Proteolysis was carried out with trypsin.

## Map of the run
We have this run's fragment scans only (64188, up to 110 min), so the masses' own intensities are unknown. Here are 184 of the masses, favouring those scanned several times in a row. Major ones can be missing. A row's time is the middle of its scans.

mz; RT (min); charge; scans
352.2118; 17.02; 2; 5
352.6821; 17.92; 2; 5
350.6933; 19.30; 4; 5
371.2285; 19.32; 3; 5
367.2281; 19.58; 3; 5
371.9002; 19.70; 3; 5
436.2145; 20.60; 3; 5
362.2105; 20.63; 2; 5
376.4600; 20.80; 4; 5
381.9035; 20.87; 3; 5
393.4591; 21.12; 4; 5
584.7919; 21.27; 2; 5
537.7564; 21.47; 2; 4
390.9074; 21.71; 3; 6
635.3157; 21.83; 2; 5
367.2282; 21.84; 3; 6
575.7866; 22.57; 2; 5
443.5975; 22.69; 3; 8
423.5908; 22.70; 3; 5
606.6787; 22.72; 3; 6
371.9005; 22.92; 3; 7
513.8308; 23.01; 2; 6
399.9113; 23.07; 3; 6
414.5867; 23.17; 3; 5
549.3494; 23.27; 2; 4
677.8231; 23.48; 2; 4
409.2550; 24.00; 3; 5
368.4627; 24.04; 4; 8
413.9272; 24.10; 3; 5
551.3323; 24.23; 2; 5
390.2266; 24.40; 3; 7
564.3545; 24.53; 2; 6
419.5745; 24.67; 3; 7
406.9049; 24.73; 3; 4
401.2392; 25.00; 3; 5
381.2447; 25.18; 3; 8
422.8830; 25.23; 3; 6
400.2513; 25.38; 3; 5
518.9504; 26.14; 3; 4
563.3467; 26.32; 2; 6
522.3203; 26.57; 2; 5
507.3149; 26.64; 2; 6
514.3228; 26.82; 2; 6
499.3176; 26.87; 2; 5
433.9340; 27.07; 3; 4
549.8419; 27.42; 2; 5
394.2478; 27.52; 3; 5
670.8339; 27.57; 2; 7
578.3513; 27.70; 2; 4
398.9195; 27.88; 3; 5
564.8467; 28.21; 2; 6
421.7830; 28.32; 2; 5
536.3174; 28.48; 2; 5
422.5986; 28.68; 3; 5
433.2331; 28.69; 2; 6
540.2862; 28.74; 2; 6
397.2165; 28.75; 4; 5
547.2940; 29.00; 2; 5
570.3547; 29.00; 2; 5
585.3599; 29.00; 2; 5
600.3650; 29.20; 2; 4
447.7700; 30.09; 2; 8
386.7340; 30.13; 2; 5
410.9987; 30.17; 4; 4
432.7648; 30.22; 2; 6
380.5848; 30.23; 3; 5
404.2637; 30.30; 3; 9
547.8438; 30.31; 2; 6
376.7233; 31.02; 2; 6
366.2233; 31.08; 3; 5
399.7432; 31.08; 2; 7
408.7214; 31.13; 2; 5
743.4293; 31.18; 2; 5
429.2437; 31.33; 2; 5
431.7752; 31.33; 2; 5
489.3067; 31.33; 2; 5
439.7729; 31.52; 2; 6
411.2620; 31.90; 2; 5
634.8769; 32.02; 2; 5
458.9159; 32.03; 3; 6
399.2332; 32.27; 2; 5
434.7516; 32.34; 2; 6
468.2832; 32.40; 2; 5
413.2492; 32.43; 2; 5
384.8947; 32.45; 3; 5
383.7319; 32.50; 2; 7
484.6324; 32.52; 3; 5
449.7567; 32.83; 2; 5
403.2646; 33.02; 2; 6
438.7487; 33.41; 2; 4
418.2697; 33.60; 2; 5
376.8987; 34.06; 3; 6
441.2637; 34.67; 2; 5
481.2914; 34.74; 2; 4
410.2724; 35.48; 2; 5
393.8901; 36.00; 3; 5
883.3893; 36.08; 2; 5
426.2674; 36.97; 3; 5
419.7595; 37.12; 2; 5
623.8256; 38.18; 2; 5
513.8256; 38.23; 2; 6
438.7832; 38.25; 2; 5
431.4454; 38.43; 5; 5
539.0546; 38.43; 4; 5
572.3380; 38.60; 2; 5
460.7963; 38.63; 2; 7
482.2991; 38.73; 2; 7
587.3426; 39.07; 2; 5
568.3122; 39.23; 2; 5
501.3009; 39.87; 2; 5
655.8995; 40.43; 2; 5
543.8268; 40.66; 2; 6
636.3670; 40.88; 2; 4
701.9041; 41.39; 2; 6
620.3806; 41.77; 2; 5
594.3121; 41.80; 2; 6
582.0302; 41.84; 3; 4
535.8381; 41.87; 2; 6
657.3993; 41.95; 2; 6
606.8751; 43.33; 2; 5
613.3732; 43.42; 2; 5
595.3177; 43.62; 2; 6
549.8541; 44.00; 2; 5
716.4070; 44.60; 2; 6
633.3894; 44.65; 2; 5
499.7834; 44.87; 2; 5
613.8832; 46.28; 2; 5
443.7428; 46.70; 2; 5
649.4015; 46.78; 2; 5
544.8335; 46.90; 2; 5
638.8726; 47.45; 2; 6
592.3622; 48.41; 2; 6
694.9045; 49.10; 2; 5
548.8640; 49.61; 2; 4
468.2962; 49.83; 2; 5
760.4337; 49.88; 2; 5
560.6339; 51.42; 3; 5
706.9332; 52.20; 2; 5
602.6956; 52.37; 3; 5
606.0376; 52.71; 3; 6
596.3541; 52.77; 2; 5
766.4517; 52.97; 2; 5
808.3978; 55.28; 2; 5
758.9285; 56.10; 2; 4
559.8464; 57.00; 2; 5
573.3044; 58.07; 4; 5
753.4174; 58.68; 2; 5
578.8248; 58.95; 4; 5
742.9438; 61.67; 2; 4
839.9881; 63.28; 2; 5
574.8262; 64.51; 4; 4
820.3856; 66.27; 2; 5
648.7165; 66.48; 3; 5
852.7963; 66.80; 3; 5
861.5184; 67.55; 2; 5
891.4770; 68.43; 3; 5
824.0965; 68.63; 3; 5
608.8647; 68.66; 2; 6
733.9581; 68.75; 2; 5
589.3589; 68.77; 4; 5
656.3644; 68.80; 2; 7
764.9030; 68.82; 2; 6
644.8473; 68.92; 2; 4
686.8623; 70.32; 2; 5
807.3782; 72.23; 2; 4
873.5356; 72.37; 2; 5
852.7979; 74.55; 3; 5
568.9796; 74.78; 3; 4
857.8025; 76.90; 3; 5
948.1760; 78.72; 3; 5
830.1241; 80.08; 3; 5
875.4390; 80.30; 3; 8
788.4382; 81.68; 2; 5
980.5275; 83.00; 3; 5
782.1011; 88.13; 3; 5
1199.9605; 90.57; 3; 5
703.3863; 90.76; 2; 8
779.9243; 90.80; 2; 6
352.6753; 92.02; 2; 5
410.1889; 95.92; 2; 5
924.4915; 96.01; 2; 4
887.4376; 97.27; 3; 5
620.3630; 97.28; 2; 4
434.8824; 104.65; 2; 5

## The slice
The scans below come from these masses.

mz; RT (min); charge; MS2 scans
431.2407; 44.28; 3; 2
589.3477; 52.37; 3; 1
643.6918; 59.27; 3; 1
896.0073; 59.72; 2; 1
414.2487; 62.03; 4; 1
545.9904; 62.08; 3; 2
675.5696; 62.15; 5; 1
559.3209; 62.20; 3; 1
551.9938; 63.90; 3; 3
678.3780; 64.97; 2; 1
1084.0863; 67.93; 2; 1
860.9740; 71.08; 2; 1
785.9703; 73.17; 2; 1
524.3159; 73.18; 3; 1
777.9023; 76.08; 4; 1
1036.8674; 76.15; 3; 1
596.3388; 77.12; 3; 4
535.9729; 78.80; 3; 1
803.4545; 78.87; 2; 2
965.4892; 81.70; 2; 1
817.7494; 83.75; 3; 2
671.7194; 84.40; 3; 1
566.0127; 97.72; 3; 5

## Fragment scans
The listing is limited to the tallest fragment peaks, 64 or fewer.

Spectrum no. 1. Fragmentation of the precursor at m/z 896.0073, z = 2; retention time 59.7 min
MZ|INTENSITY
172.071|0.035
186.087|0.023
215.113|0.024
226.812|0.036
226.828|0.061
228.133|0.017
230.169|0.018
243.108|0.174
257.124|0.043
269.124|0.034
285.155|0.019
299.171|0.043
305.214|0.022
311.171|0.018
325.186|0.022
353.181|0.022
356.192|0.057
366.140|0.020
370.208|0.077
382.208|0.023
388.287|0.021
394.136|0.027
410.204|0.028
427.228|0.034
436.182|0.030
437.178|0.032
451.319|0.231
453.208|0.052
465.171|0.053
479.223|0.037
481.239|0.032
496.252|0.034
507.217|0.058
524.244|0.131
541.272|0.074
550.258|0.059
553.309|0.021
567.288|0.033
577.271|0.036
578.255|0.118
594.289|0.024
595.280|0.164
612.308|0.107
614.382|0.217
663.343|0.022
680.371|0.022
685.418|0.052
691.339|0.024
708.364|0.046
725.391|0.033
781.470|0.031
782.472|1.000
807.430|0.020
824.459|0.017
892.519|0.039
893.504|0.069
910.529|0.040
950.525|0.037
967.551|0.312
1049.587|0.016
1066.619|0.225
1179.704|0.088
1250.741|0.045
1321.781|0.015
Peak identities:
b2: 172.071
int NA: 186.087
a3: 215.113
int LN: 228.133
b3: 243.108
int NAA: 257.124
int VGQ: 285.155
int ALN: 299.171
cleaved tag: 305.214
b4: 356.192
int ALNA: 370.208
int VGQP: 382.208
y1: 451.319
b5-NH3: 453.208
b6-NH3: 524.244
b6: 541.272
b7-NH3: 595.280
b7: 612.308
y2: 614.382
y3: 685.418
b8-NH3: 708.364
b8: 725.391
y4: 782.472
b9-NH3: 807.430
b9: 824.459
y5-NH3: 893.504
y5: 910.529
y6-NH3: 950.525
y6: 967.551
y7-NH3: 1049.587
y7: 1066.619
y8: 1179.704
y9: 1250.741
y10: 1321.781
Leading candidate: NGALNAAIVGQPAYK[TMTpro] (prob. 99%)

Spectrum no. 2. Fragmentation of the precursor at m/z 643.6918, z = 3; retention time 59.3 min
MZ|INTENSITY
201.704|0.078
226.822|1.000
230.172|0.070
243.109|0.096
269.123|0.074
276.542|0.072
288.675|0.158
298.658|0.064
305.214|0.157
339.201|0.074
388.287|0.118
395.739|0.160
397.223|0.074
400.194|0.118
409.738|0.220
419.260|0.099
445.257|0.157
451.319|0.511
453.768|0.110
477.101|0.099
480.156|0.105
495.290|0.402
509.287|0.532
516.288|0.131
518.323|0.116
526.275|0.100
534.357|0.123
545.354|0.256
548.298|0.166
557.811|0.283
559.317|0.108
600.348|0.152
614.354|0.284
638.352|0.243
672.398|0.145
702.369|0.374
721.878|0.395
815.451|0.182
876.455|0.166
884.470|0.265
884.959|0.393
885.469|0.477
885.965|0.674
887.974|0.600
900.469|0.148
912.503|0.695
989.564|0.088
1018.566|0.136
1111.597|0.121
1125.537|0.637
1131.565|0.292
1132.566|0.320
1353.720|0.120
Peak identities:
b2++: 288.675
cleaved tag: 305.214
int QPL: 339.201
int PLW: 397.223
y3-NH3: 400.194
b4++: 409.738
b5++: 445.257
b6++: 509.287
y4: 516.288
b7++: 557.811
b2-NH3: 559.317
b8++: 614.354
b3-NH3: 672.398
y5: 702.369
y6: 815.451
y7: 912.503
y9: 1111.597
y11: 1353.720
Leading candidate: [TMTpro]-RDLEAQPLWVNQR (prob. 99%)

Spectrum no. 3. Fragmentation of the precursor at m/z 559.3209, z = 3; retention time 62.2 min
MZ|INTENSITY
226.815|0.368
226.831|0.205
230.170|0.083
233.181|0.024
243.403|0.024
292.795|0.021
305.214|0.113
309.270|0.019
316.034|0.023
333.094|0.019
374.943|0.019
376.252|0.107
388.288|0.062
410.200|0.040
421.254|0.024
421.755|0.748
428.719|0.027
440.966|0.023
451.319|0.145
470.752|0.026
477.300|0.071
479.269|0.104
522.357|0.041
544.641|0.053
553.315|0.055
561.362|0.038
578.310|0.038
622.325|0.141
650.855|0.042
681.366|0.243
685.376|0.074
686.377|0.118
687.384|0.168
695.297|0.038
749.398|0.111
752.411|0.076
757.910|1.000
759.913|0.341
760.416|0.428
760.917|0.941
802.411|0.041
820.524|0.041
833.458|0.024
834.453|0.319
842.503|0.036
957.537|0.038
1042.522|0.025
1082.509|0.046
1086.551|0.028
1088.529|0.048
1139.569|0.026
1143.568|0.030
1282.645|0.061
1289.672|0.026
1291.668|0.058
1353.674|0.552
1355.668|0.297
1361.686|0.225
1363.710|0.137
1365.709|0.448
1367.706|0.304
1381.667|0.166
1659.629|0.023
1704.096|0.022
Peak identities: none made
Leading candidate: unassigned

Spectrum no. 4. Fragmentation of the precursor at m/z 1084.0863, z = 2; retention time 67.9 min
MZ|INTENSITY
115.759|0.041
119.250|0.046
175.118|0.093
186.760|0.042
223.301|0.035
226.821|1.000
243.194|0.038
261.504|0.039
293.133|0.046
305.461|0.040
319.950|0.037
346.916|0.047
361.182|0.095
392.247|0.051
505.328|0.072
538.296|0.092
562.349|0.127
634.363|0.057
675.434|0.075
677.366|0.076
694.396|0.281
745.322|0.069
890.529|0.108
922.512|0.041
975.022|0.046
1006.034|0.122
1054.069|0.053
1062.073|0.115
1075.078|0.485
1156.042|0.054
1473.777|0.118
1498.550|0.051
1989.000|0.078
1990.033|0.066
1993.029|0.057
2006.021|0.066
Peak identities:
y1: 175.118
b1: 392.247
b2: 505.328
y4: 538.296
b3: 562.349
b4: 675.434
y5-NH3: 677.366
y5: 694.396
b6: 890.529
y7: 922.512
precursor-H2O++: 1075.078
b11: 1473.777
b15: 1993.029
Leading candidate: [TMTpro]-SLGITNPEEIDRYSLR (prob. 99%)

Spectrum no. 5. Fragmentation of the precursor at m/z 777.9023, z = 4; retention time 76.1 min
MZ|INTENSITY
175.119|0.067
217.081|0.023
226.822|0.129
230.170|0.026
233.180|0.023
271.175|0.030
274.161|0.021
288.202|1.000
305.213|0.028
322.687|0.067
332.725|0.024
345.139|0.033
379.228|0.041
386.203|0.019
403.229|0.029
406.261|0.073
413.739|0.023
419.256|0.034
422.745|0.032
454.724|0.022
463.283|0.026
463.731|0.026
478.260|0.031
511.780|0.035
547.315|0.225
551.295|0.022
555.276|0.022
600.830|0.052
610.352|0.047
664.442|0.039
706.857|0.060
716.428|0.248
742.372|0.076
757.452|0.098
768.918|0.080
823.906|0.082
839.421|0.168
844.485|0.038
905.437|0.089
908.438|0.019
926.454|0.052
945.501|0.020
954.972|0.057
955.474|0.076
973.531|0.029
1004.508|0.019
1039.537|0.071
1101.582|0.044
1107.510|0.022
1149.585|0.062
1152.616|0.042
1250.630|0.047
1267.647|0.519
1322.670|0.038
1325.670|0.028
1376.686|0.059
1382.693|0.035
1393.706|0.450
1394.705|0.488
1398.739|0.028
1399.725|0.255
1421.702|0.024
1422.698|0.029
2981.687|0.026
Peak identities:
y1: 175.119
cleaved tag: 305.213
y3++: 332.725
int SEQ: 345.139
b1: 419.256
y6++: 511.780
b2: 547.315
int PLSEQ: 555.276
y3: 664.442
y9++: 706.857
y10++: 742.372
b4: 757.452
y11++: 823.906
b5: 844.485
y12++: 905.437
y13++: 954.972
y13++ 13C: 955.474
b6: 973.531
y14++: 1004.508
b7: 1101.582
y9-H2O: 1394.705
Leading candidate: [TMTpro]-NQPLSEQVVYYAFQDNEDGK[TMTpro]R (prob. 99%)
Apparently also in the isolation window: [TMTpro]-TGFNDSLLDIR (2+), giving y2 288.202, y3 403.229, b2 463.283, b3 610.352, y6 716.428, b5 839.421, b6 926.454, y8 945.501, b7 1039.537, y10 1149.585, b8 1152.616, b9 1267.647

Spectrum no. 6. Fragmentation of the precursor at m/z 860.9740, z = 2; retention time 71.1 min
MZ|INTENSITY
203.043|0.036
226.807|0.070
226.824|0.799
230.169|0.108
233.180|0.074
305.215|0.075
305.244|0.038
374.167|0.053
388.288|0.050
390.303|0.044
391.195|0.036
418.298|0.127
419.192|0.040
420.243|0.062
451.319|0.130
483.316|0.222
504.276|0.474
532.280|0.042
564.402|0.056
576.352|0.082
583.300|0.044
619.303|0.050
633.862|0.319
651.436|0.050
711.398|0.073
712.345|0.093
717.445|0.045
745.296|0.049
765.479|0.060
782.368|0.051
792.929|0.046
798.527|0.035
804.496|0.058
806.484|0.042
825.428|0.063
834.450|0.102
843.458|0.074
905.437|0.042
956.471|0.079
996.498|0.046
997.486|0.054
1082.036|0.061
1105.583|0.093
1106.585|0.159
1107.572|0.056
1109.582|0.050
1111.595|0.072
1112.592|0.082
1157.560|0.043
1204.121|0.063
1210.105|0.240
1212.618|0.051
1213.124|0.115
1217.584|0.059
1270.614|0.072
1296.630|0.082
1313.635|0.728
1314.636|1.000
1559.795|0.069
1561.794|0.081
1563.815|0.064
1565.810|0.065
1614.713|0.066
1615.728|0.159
Peak identities:
cleaved tag: 305.215
b1: 420.243
y1: 451.319
y2: 564.402
b2: 583.300
y3: 651.436
b3: 712.345
y4: 765.479
b4: 825.428
b5: 956.471
b7: 1157.560
b8: 1270.614
Leading candidate: [TMTpro]-DYELMNSIK[TMTpro] (prob. 90%)

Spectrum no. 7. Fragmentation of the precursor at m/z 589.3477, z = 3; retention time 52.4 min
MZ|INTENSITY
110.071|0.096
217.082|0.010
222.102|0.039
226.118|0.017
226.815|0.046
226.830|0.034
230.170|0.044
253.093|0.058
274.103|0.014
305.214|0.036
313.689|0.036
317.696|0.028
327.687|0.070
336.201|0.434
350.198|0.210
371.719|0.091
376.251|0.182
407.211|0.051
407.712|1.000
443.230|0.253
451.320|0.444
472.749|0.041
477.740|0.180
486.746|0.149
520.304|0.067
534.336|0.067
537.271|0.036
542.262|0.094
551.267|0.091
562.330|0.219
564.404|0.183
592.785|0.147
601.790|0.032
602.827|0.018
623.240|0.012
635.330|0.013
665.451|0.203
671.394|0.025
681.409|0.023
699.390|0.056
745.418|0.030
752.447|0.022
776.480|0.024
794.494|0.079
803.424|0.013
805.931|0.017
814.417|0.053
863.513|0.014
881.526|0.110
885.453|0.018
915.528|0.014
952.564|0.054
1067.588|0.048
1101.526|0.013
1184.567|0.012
Peak identities:
cleaved tag: 305.214
y1: 451.320
b2: 520.304
y3: 681.409
b4: 745.418
y4: 752.447
b6: 915.528
Leading candidate: [TMTpro]-TNPQLGVATEK[TMTpro] (prob. 90%)
Apparently also in the isolation window: [TMTpro]-AWHDASETIK[TMTpro] (3+), giving b2 562.330, y2 564.404, y3 665.451, b3 699.390, y4 794.494, b4 814.417, y5 881.526, b5 885.453, y6 952.564, y7 1067.588, b7 1101.526

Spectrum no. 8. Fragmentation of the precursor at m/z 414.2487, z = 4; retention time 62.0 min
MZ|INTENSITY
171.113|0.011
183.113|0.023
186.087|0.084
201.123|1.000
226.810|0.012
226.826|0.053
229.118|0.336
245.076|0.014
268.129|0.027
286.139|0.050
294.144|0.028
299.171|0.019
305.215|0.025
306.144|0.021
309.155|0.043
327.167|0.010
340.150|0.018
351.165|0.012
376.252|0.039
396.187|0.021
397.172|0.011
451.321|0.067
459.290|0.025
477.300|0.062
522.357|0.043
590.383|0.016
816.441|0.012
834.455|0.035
Peak identities:
cleaved tag: 305.215
b1: 376.252
y1: 451.321
b2-H2O: 459.290
b2: 477.300
y2: 522.357
b3: 590.383
b5-H2O: 816.441
b5: 834.455
Leading candidate: [TMTpro]-ATLEDLGQAK[TMTpro] (prob. 90%)

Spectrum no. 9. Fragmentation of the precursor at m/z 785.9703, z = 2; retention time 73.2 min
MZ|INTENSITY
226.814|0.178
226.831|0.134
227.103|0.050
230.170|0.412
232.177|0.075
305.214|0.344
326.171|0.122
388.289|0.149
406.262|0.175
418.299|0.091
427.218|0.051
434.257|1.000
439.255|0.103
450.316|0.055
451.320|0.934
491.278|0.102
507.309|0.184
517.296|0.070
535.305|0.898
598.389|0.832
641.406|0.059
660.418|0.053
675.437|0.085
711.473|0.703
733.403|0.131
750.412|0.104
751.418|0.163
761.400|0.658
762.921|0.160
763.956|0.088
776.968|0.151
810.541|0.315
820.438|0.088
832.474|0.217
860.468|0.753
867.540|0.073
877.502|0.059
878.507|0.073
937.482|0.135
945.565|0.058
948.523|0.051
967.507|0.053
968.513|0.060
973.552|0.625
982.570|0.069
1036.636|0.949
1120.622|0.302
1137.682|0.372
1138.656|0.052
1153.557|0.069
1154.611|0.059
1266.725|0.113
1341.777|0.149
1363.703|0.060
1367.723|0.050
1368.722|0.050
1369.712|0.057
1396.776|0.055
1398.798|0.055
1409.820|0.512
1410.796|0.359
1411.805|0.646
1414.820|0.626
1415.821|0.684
Peak identities:
int PE: 227.103
cleaved tag: 305.214
int PEV: 326.171
a1: 406.262
int TPEV: 427.218
b1: 434.257
int PEVL: 439.255
y1: 451.320
a2: 507.309
b2-H2O: 517.296
b2: 535.305
y2: 598.389
y3: 711.473
a4: 733.403
b4: 761.400
precursor-H2O++: 776.968
y4: 810.541
a5: 832.474
b5: 860.468
b6: 973.552
y6: 1036.636
b7: 1120.622
y7: 1137.682
Leading candidate: [TMTpro]-ETPEVLFK[TMTpro] (prob. 99%)

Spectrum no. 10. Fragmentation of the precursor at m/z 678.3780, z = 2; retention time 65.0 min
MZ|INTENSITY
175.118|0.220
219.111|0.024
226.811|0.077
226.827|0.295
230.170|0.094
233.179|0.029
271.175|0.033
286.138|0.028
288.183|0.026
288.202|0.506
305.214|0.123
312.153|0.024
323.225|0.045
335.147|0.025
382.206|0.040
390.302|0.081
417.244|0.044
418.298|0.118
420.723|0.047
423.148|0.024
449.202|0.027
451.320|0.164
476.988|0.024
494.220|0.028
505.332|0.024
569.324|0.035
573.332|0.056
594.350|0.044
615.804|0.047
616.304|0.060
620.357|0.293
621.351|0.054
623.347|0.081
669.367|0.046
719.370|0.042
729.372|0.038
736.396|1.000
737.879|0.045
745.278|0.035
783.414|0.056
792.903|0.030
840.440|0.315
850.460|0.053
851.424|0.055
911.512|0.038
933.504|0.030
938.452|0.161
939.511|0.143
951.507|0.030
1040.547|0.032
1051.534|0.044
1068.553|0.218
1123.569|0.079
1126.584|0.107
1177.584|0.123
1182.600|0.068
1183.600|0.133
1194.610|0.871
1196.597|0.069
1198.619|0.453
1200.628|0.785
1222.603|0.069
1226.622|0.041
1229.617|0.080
Peak identities:
y1: 175.118
y2-NH3: 271.175
int GVQ[Deamidated]: 286.138
y2: 288.202
cleaved tag: 305.214
a1: 390.302
y3: 417.244
b1: 418.298
int SDYG: 423.148
int YGVQ[Deamidated]: 449.202
b2: 505.332
y5: 573.332
b3: 620.357
precursor-H2O++: 669.367
y6-NH3: 719.370
y6: 736.396
b4: 783.414
b5: 840.440
y7: 851.424
a6: 911.512
y8: 938.452
b6: 939.511
b7-NH3: 1051.534
b7: 1068.553
Leading candidate: [TMTpro]-LSDYGVQ[Deamidated]LR (prob. 99%)

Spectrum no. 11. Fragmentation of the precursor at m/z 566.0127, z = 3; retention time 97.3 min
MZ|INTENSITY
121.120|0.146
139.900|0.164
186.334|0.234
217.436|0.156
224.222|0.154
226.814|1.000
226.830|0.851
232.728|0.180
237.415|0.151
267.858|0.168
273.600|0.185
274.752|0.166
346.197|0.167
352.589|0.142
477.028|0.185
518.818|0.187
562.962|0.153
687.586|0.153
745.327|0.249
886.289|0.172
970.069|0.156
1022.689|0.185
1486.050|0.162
Peak identities: none made
Leading candidate: unassigned

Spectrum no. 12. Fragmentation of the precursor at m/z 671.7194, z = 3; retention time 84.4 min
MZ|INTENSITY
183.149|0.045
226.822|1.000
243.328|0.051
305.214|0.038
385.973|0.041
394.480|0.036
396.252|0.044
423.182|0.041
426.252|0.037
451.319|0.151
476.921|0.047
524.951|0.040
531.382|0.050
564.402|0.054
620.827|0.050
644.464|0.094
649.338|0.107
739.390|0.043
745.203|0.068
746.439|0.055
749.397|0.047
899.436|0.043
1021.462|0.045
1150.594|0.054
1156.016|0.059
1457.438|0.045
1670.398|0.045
Peak identities:
cleaved tag: 305.214
y1: 451.319
b2: 531.382
y2: 564.402
b3: 644.464
b7: 1150.594
Leading candidate: [TMTpro]-ILLM[Oxidation]DDEIDALK[TMTpro] (prob. 90%)

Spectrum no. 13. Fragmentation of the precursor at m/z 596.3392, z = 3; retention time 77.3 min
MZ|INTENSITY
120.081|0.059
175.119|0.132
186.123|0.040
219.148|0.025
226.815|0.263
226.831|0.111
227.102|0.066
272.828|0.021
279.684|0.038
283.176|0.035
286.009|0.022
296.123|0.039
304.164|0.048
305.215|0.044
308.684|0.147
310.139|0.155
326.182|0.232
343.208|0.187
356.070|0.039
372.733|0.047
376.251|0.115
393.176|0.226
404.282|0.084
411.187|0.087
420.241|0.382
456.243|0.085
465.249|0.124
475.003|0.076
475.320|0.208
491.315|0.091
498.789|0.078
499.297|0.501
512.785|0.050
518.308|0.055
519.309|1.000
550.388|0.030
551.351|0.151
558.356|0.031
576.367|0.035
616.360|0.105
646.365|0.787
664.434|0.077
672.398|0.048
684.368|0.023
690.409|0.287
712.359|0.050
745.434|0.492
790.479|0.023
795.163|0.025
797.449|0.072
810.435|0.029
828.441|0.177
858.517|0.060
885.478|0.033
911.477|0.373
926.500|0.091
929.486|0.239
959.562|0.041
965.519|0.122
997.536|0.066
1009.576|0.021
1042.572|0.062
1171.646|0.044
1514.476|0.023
Peak identities:
Imm-F: 120.081
y1: 175.119
int VFG: 304.164
cleaved tag: 305.215
int PPD: 310.139
y3-NH3: 326.182
y3: 343.208
int PPDT: 411.187
b1: 420.241
a2: 491.315
y5: 499.297
b2: 519.309
b3: 616.360
y6: 646.365
y7: 745.434
b5-H2O: 810.435
b5: 828.441
y8: 858.517
b6-H2O: 911.477
b6: 929.486
y9: 959.562
b7: 1042.572
y11: 1171.646
Leading candidate: [TMTpro]-DVPPDTIVFGVPAR (prob. 99%)

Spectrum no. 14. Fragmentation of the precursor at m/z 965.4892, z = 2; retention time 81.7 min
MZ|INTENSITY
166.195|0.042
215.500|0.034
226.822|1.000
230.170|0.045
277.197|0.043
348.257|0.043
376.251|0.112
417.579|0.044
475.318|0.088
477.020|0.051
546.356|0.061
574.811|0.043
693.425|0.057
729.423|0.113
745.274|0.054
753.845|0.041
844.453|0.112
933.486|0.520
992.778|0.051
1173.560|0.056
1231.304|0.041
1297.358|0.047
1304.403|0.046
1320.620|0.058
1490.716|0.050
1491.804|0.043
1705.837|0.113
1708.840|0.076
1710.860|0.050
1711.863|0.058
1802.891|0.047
Peak identities:
a1: 348.257
b1: 376.251
b2: 475.318
b3: 546.356
b4: 693.425
y7: 729.423
y8: 844.453
precursor-CH4SO++: 933.486
y11-CH4SO: 1173.560
y12-CH4SO: 1320.620
Leading candidate: [TMTpro]-AVAFM[Oxidation]MDDALLAGER (prob. 50%); else [TMTpro]-AVAFMM[Oxidation]DDALLAGER (prob. 40%)

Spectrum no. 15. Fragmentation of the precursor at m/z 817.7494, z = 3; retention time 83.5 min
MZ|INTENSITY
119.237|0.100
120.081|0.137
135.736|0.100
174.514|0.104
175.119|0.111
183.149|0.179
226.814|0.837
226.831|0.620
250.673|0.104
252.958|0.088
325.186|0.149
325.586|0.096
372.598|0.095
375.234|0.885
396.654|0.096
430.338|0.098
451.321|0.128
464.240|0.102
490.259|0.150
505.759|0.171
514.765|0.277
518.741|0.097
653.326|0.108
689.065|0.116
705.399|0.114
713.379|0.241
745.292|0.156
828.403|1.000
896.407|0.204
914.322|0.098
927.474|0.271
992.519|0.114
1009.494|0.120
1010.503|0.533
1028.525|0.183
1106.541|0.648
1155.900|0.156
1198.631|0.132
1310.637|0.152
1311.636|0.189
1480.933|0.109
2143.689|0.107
Peak identities:
Imm-F: 120.081
y1: 175.119
int PIN: 325.186
y3: 375.234
y4: 490.259
y5: 653.326
b4: 713.379
b5: 828.403
y7: 896.407
b6: 927.474
y8: 1009.494
b7-H2O: 1010.503
b7: 1028.525
y9: 1106.541
b9: 1198.631
y11: 1310.637
y11 13C: 1311.636
Leading candidate: [TMTpro]-SYGTDVTLGFPINEYN[Deamidated]SLR (prob. 99%)

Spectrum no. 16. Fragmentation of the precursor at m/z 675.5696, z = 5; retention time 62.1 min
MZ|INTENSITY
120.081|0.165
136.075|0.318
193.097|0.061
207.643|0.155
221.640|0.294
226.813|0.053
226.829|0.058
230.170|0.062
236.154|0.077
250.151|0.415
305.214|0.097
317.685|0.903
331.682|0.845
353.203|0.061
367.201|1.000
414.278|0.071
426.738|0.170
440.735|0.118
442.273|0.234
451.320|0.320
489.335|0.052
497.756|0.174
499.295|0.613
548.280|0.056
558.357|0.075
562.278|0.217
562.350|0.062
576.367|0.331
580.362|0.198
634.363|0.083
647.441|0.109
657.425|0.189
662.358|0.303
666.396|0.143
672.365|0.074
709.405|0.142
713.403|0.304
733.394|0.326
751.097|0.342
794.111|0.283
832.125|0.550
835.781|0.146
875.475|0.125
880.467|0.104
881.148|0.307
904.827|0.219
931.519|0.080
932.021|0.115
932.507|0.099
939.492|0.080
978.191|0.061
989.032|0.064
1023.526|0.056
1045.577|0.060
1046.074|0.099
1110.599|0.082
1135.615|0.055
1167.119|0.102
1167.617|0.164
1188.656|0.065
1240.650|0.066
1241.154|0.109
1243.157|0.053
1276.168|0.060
Peak identities:
Imm-F: 120.081
Imm-Y: 136.075
b1++: 221.640
b2++: 250.151
cleaved tag: 305.214
b3++: 331.682
b4++: 367.201
a1: 414.278
b5++: 440.735
b1: 442.273
y1: 451.320
b6++: 497.756
b2: 499.295
b7++: 562.278
y2-H2O: 562.350
y2: 580.362
a3: 634.363
b3: 662.358
y3: 709.405
y13+++: 713.403
b4: 733.394
y14+++: 751.097
y15+++: 794.111
y16+++: 832.125
b5: 880.467
y17+++: 881.148
y18+++: 904.827
y5: 939.492
y20+++: 978.191
y7: 1135.615
Leading candidate: [TMTpro]-HGYAFNELDLGK[TMTpro]REPVTEEEK[TMTpro] (prob. 99%)

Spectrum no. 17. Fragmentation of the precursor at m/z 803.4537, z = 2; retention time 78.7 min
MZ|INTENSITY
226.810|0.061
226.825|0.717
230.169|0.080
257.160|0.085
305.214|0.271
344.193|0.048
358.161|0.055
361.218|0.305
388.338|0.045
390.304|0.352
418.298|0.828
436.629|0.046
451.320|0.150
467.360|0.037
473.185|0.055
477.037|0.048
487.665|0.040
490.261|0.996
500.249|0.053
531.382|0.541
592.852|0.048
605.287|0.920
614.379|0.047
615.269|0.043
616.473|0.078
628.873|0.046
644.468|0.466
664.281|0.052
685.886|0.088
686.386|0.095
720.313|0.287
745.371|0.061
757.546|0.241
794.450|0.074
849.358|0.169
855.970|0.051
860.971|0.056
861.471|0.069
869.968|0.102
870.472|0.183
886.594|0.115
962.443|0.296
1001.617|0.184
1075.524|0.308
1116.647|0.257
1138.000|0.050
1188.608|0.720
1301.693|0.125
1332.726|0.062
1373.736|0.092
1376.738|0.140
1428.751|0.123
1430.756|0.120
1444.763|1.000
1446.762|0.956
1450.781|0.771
Peak identities:
y2-NH3: 257.160
cleaved tag: 305.214
y3-NH3: 344.193
int LED: 358.161
y3: 361.218
a1: 390.304
b1: 418.298
int LEDD: 473.185
y4: 490.261
b2: 531.382
y5: 605.287
a3: 616.473
b3: 644.468
y6: 720.313
b4: 757.546
precursor-H2O++: 794.450
y7: 849.358
b5: 886.594
y8: 962.443
b6: 1001.617
y9: 1075.524
b7: 1116.647
y10: 1188.608
b9: 1332.726
Leading candidate: [TMTpro]-ILILEDDESVR (prob. 99%)

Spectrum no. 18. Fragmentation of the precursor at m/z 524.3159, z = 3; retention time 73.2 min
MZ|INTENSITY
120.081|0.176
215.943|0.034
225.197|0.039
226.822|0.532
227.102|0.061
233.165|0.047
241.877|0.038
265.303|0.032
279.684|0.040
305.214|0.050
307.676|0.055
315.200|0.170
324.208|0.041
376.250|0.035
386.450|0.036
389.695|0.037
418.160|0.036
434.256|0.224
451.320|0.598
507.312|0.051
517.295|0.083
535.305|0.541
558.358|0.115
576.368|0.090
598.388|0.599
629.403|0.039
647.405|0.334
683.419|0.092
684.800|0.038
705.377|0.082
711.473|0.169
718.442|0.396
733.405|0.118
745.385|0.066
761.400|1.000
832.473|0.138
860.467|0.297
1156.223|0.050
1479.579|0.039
Same neutral mass as scan 9, in a different charge state and at about the same time. Shared peaks include that scan's b1, b2, b4, b5, y1, y2 and y3.
Peak identities:
Imm-F: 120.081
int PE: 227.102
cleaved tag: 305.214
b1: 434.256
y1: 451.320
a2: 507.312
b2-H2O: 517.295
b2: 535.305
y2: 598.388
y3: 711.473
a4: 733.405
b4: 761.400
a5: 832.473
b5: 860.467
Leading candidate: [TMTpro]-ETPEVLFK[TMTpro] (prob. 99%)

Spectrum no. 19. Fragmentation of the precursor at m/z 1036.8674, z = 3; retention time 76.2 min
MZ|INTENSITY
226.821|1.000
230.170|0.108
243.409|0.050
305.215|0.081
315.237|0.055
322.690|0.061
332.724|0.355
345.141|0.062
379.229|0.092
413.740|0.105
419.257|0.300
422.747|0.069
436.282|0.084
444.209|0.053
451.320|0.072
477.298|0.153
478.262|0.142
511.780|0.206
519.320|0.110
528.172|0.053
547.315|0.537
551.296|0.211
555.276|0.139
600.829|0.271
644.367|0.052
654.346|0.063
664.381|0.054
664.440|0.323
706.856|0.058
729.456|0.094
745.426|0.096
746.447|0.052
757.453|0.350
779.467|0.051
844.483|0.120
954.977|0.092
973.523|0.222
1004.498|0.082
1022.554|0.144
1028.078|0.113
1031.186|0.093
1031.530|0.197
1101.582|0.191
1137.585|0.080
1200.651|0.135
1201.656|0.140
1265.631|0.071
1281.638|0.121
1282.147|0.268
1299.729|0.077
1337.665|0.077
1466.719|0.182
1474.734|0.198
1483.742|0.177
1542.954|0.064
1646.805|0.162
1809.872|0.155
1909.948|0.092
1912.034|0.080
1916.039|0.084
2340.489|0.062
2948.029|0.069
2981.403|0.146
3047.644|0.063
The same neutral mass as scan 5, in a different charge state and at about the same time. The peaks in common include scan 5's b6, b7, y3, y3++, y6++, y9++, y13++ and y14++.
Peak identities:
cleaved tag: 305.215
y3++: 332.724
int SEQ: 345.141
b1: 419.257
int SEQV: 444.209
y6++: 511.780
a2: 519.320
b2: 547.315
int PLSEQ: 555.276
b3: 644.367
int PLSEQV: 654.346
y3: 664.440
y9++: 706.856
a4: 729.456
b4: 757.453
y4: 779.467
b5: 844.483
y13++: 954.977
b6: 973.523
y14++: 1004.498
y6: 1022.554
precursor-NH3+++: 1031.186
b7: 1101.582
y7: 1137.585
b8: 1200.651
b8 13C: 1201.656
y8: 1265.631
y19++: 1281.638
y19++ 13C: 1282.147
b9: 1299.729
y10-NH3: 1466.719
y10: 1483.742
y11: 1646.805
y12: 1809.872
Leading candidate: [TMTpro]-NQPLSEQVVYYAFQDNEDGK[TMTpro]R (prob. 99%)

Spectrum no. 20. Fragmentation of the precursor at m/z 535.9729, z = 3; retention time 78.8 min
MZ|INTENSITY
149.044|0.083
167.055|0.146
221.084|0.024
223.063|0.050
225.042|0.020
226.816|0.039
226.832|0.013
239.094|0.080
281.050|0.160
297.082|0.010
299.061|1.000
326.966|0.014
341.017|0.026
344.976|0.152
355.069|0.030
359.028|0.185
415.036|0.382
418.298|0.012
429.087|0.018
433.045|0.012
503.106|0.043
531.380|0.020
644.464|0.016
The same neutral mass as scan 17, at another charge and at about the same time. Shared peaks include that scan's b1, b2 and b3.
Peak identities:
b1: 418.298
b2: 531.380
b3: 644.464
Leading candidate: [TMTpro]-ILILEDDESVR (prob. 90%)

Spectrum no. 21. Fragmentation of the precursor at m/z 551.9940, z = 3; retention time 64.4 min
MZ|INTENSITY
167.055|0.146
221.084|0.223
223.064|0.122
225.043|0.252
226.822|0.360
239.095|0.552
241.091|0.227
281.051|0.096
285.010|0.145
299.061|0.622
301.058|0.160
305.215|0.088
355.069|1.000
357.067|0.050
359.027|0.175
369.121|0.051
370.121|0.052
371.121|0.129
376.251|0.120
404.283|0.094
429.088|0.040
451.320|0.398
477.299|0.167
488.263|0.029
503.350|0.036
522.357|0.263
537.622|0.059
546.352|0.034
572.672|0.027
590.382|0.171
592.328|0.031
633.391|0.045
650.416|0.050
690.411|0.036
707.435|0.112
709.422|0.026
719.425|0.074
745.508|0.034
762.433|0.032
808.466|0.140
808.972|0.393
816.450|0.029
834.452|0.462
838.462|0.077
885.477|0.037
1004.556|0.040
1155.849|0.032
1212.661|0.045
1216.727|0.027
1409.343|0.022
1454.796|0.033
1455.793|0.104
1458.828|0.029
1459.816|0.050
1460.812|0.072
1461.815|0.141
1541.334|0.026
The same neutral mass as scan 8, at another charge, but 2 min later. Shared peaks include scan 8's b1, b2, b3, b5, y1 and y2.
Peak identities:
cleaved tag: 305.215
b1: 376.251
y1: 451.320
b2: 477.299
y2: 522.357
b3: 590.382
y3-NH3: 633.391
y3: 650.416
y4-NH3: 690.411
y4: 707.435
b4: 719.425
b5: 834.452
b7: 1004.556
Leading candidate: [TMTpro]-ATLEDLGQAK[TMTpro] (prob. 99%)

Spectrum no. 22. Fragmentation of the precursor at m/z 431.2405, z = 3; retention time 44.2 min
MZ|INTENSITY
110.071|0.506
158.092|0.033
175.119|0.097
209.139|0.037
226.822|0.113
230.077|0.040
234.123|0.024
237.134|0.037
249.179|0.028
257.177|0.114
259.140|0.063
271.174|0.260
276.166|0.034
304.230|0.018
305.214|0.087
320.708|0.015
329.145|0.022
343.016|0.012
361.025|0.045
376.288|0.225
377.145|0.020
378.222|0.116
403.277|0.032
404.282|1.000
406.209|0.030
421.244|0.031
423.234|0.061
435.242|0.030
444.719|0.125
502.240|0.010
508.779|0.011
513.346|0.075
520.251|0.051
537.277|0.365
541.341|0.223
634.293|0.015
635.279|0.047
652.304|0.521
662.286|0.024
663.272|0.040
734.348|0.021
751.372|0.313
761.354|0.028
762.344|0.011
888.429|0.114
Peak identities:
Imm-H: 110.071
y1-NH3: 158.092
y1: 175.119
int HV-CO: 209.139
int DN: 230.077
int HV: 237.134
y2-NH3: 259.140
b2++: 271.174
y2: 276.166
cleaved tag: 305.214
b3++: 320.708
int VDN: 329.145
a1: 376.288
int DNF: 377.145
b4++: 378.222
b1: 404.282
y3-NH3: 406.209
y3: 423.234
b5++: 435.242
y7++: 444.719
b6++: 508.779
a2: 513.346
y4-NH3: 520.251
y4: 537.277
b2: 541.341
y5-H2O: 634.293
y5-NH3: 635.279
y5: 652.304
y6-NH3: 734.348
y6: 751.372
y7: 888.429
Leading candidate: [TMTpro]-VHVDNFTR (prob. 99%)

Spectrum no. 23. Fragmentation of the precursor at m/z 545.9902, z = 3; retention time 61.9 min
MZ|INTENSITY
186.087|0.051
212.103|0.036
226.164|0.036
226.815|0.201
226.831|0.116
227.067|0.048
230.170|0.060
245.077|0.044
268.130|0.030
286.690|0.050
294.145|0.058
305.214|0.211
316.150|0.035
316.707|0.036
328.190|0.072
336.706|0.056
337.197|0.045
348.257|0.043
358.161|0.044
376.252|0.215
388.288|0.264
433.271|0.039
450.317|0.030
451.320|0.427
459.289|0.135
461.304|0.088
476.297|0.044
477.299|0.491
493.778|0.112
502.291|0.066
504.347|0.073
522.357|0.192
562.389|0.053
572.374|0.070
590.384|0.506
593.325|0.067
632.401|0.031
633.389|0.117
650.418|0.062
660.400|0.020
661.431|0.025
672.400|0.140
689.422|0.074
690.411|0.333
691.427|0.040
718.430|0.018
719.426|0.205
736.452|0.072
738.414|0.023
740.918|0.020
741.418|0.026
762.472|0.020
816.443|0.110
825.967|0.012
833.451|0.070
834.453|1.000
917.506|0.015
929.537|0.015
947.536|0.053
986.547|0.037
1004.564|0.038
Peak identities: none made
Leading candidate: not identified

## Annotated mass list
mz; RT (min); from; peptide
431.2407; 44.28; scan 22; [TMTpro]-VHVDNFTR
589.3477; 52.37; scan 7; [TMTpro]-TNPQLGVATEK[TMTpro]
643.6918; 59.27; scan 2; [TMTpro]-RDLEAQPLWVNQR
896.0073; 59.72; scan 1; NGALNAAIVGQPAYK[TMTpro]
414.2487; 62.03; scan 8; [TMTpro]-ATLEDLGQAK[TMTpro]
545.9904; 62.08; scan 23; not assigned
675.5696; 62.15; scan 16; [TMTpro]-HGYAFNELDLGK[TMTpro]REPVTEEEK[TMTpro]
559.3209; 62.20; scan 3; not assigned
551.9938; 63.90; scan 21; [TMTpro]-ATLEDLGQAK[TMTpro]
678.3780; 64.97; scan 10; [TMTpro]-LSDYGVQ[Deamidated]LR
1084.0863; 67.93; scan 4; [TMTpro]-SLGITNPEEIDRYSLR
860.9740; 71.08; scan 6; [TMTpro]-DYELMNSIK[TMTpro]
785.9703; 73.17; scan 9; [TMTpro]-ETPEVLFK[TMTpro]
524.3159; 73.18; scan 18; [TMTpro]-ETPEVLFK[TMTpro]
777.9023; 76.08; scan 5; [TMTpro]-NQPLSEQVVYYAFQDNEDGK[TMTpro]R
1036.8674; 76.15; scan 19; [TMTpro]-NQPLSEQVVYYAFQDNEDGK[TMTpro]R
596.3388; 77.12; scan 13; [TMTpro]-DVPPDTIVFGVPAR
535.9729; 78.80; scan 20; [TMTpro]-ILILEDDESVR
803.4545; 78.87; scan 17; [TMTpro]-ILILEDDESVR
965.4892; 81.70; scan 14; [TMTpro]-AVAFM[Oxidation]MDDALLAGER (site uncertain)
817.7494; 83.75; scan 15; [TMTpro]-SYGTDVTLGFPINEYN[Deamidated]SLR
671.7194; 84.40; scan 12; [TMTpro]-ILLM[Oxidation]DDEIDALK[TMTpro]
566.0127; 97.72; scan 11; not assigned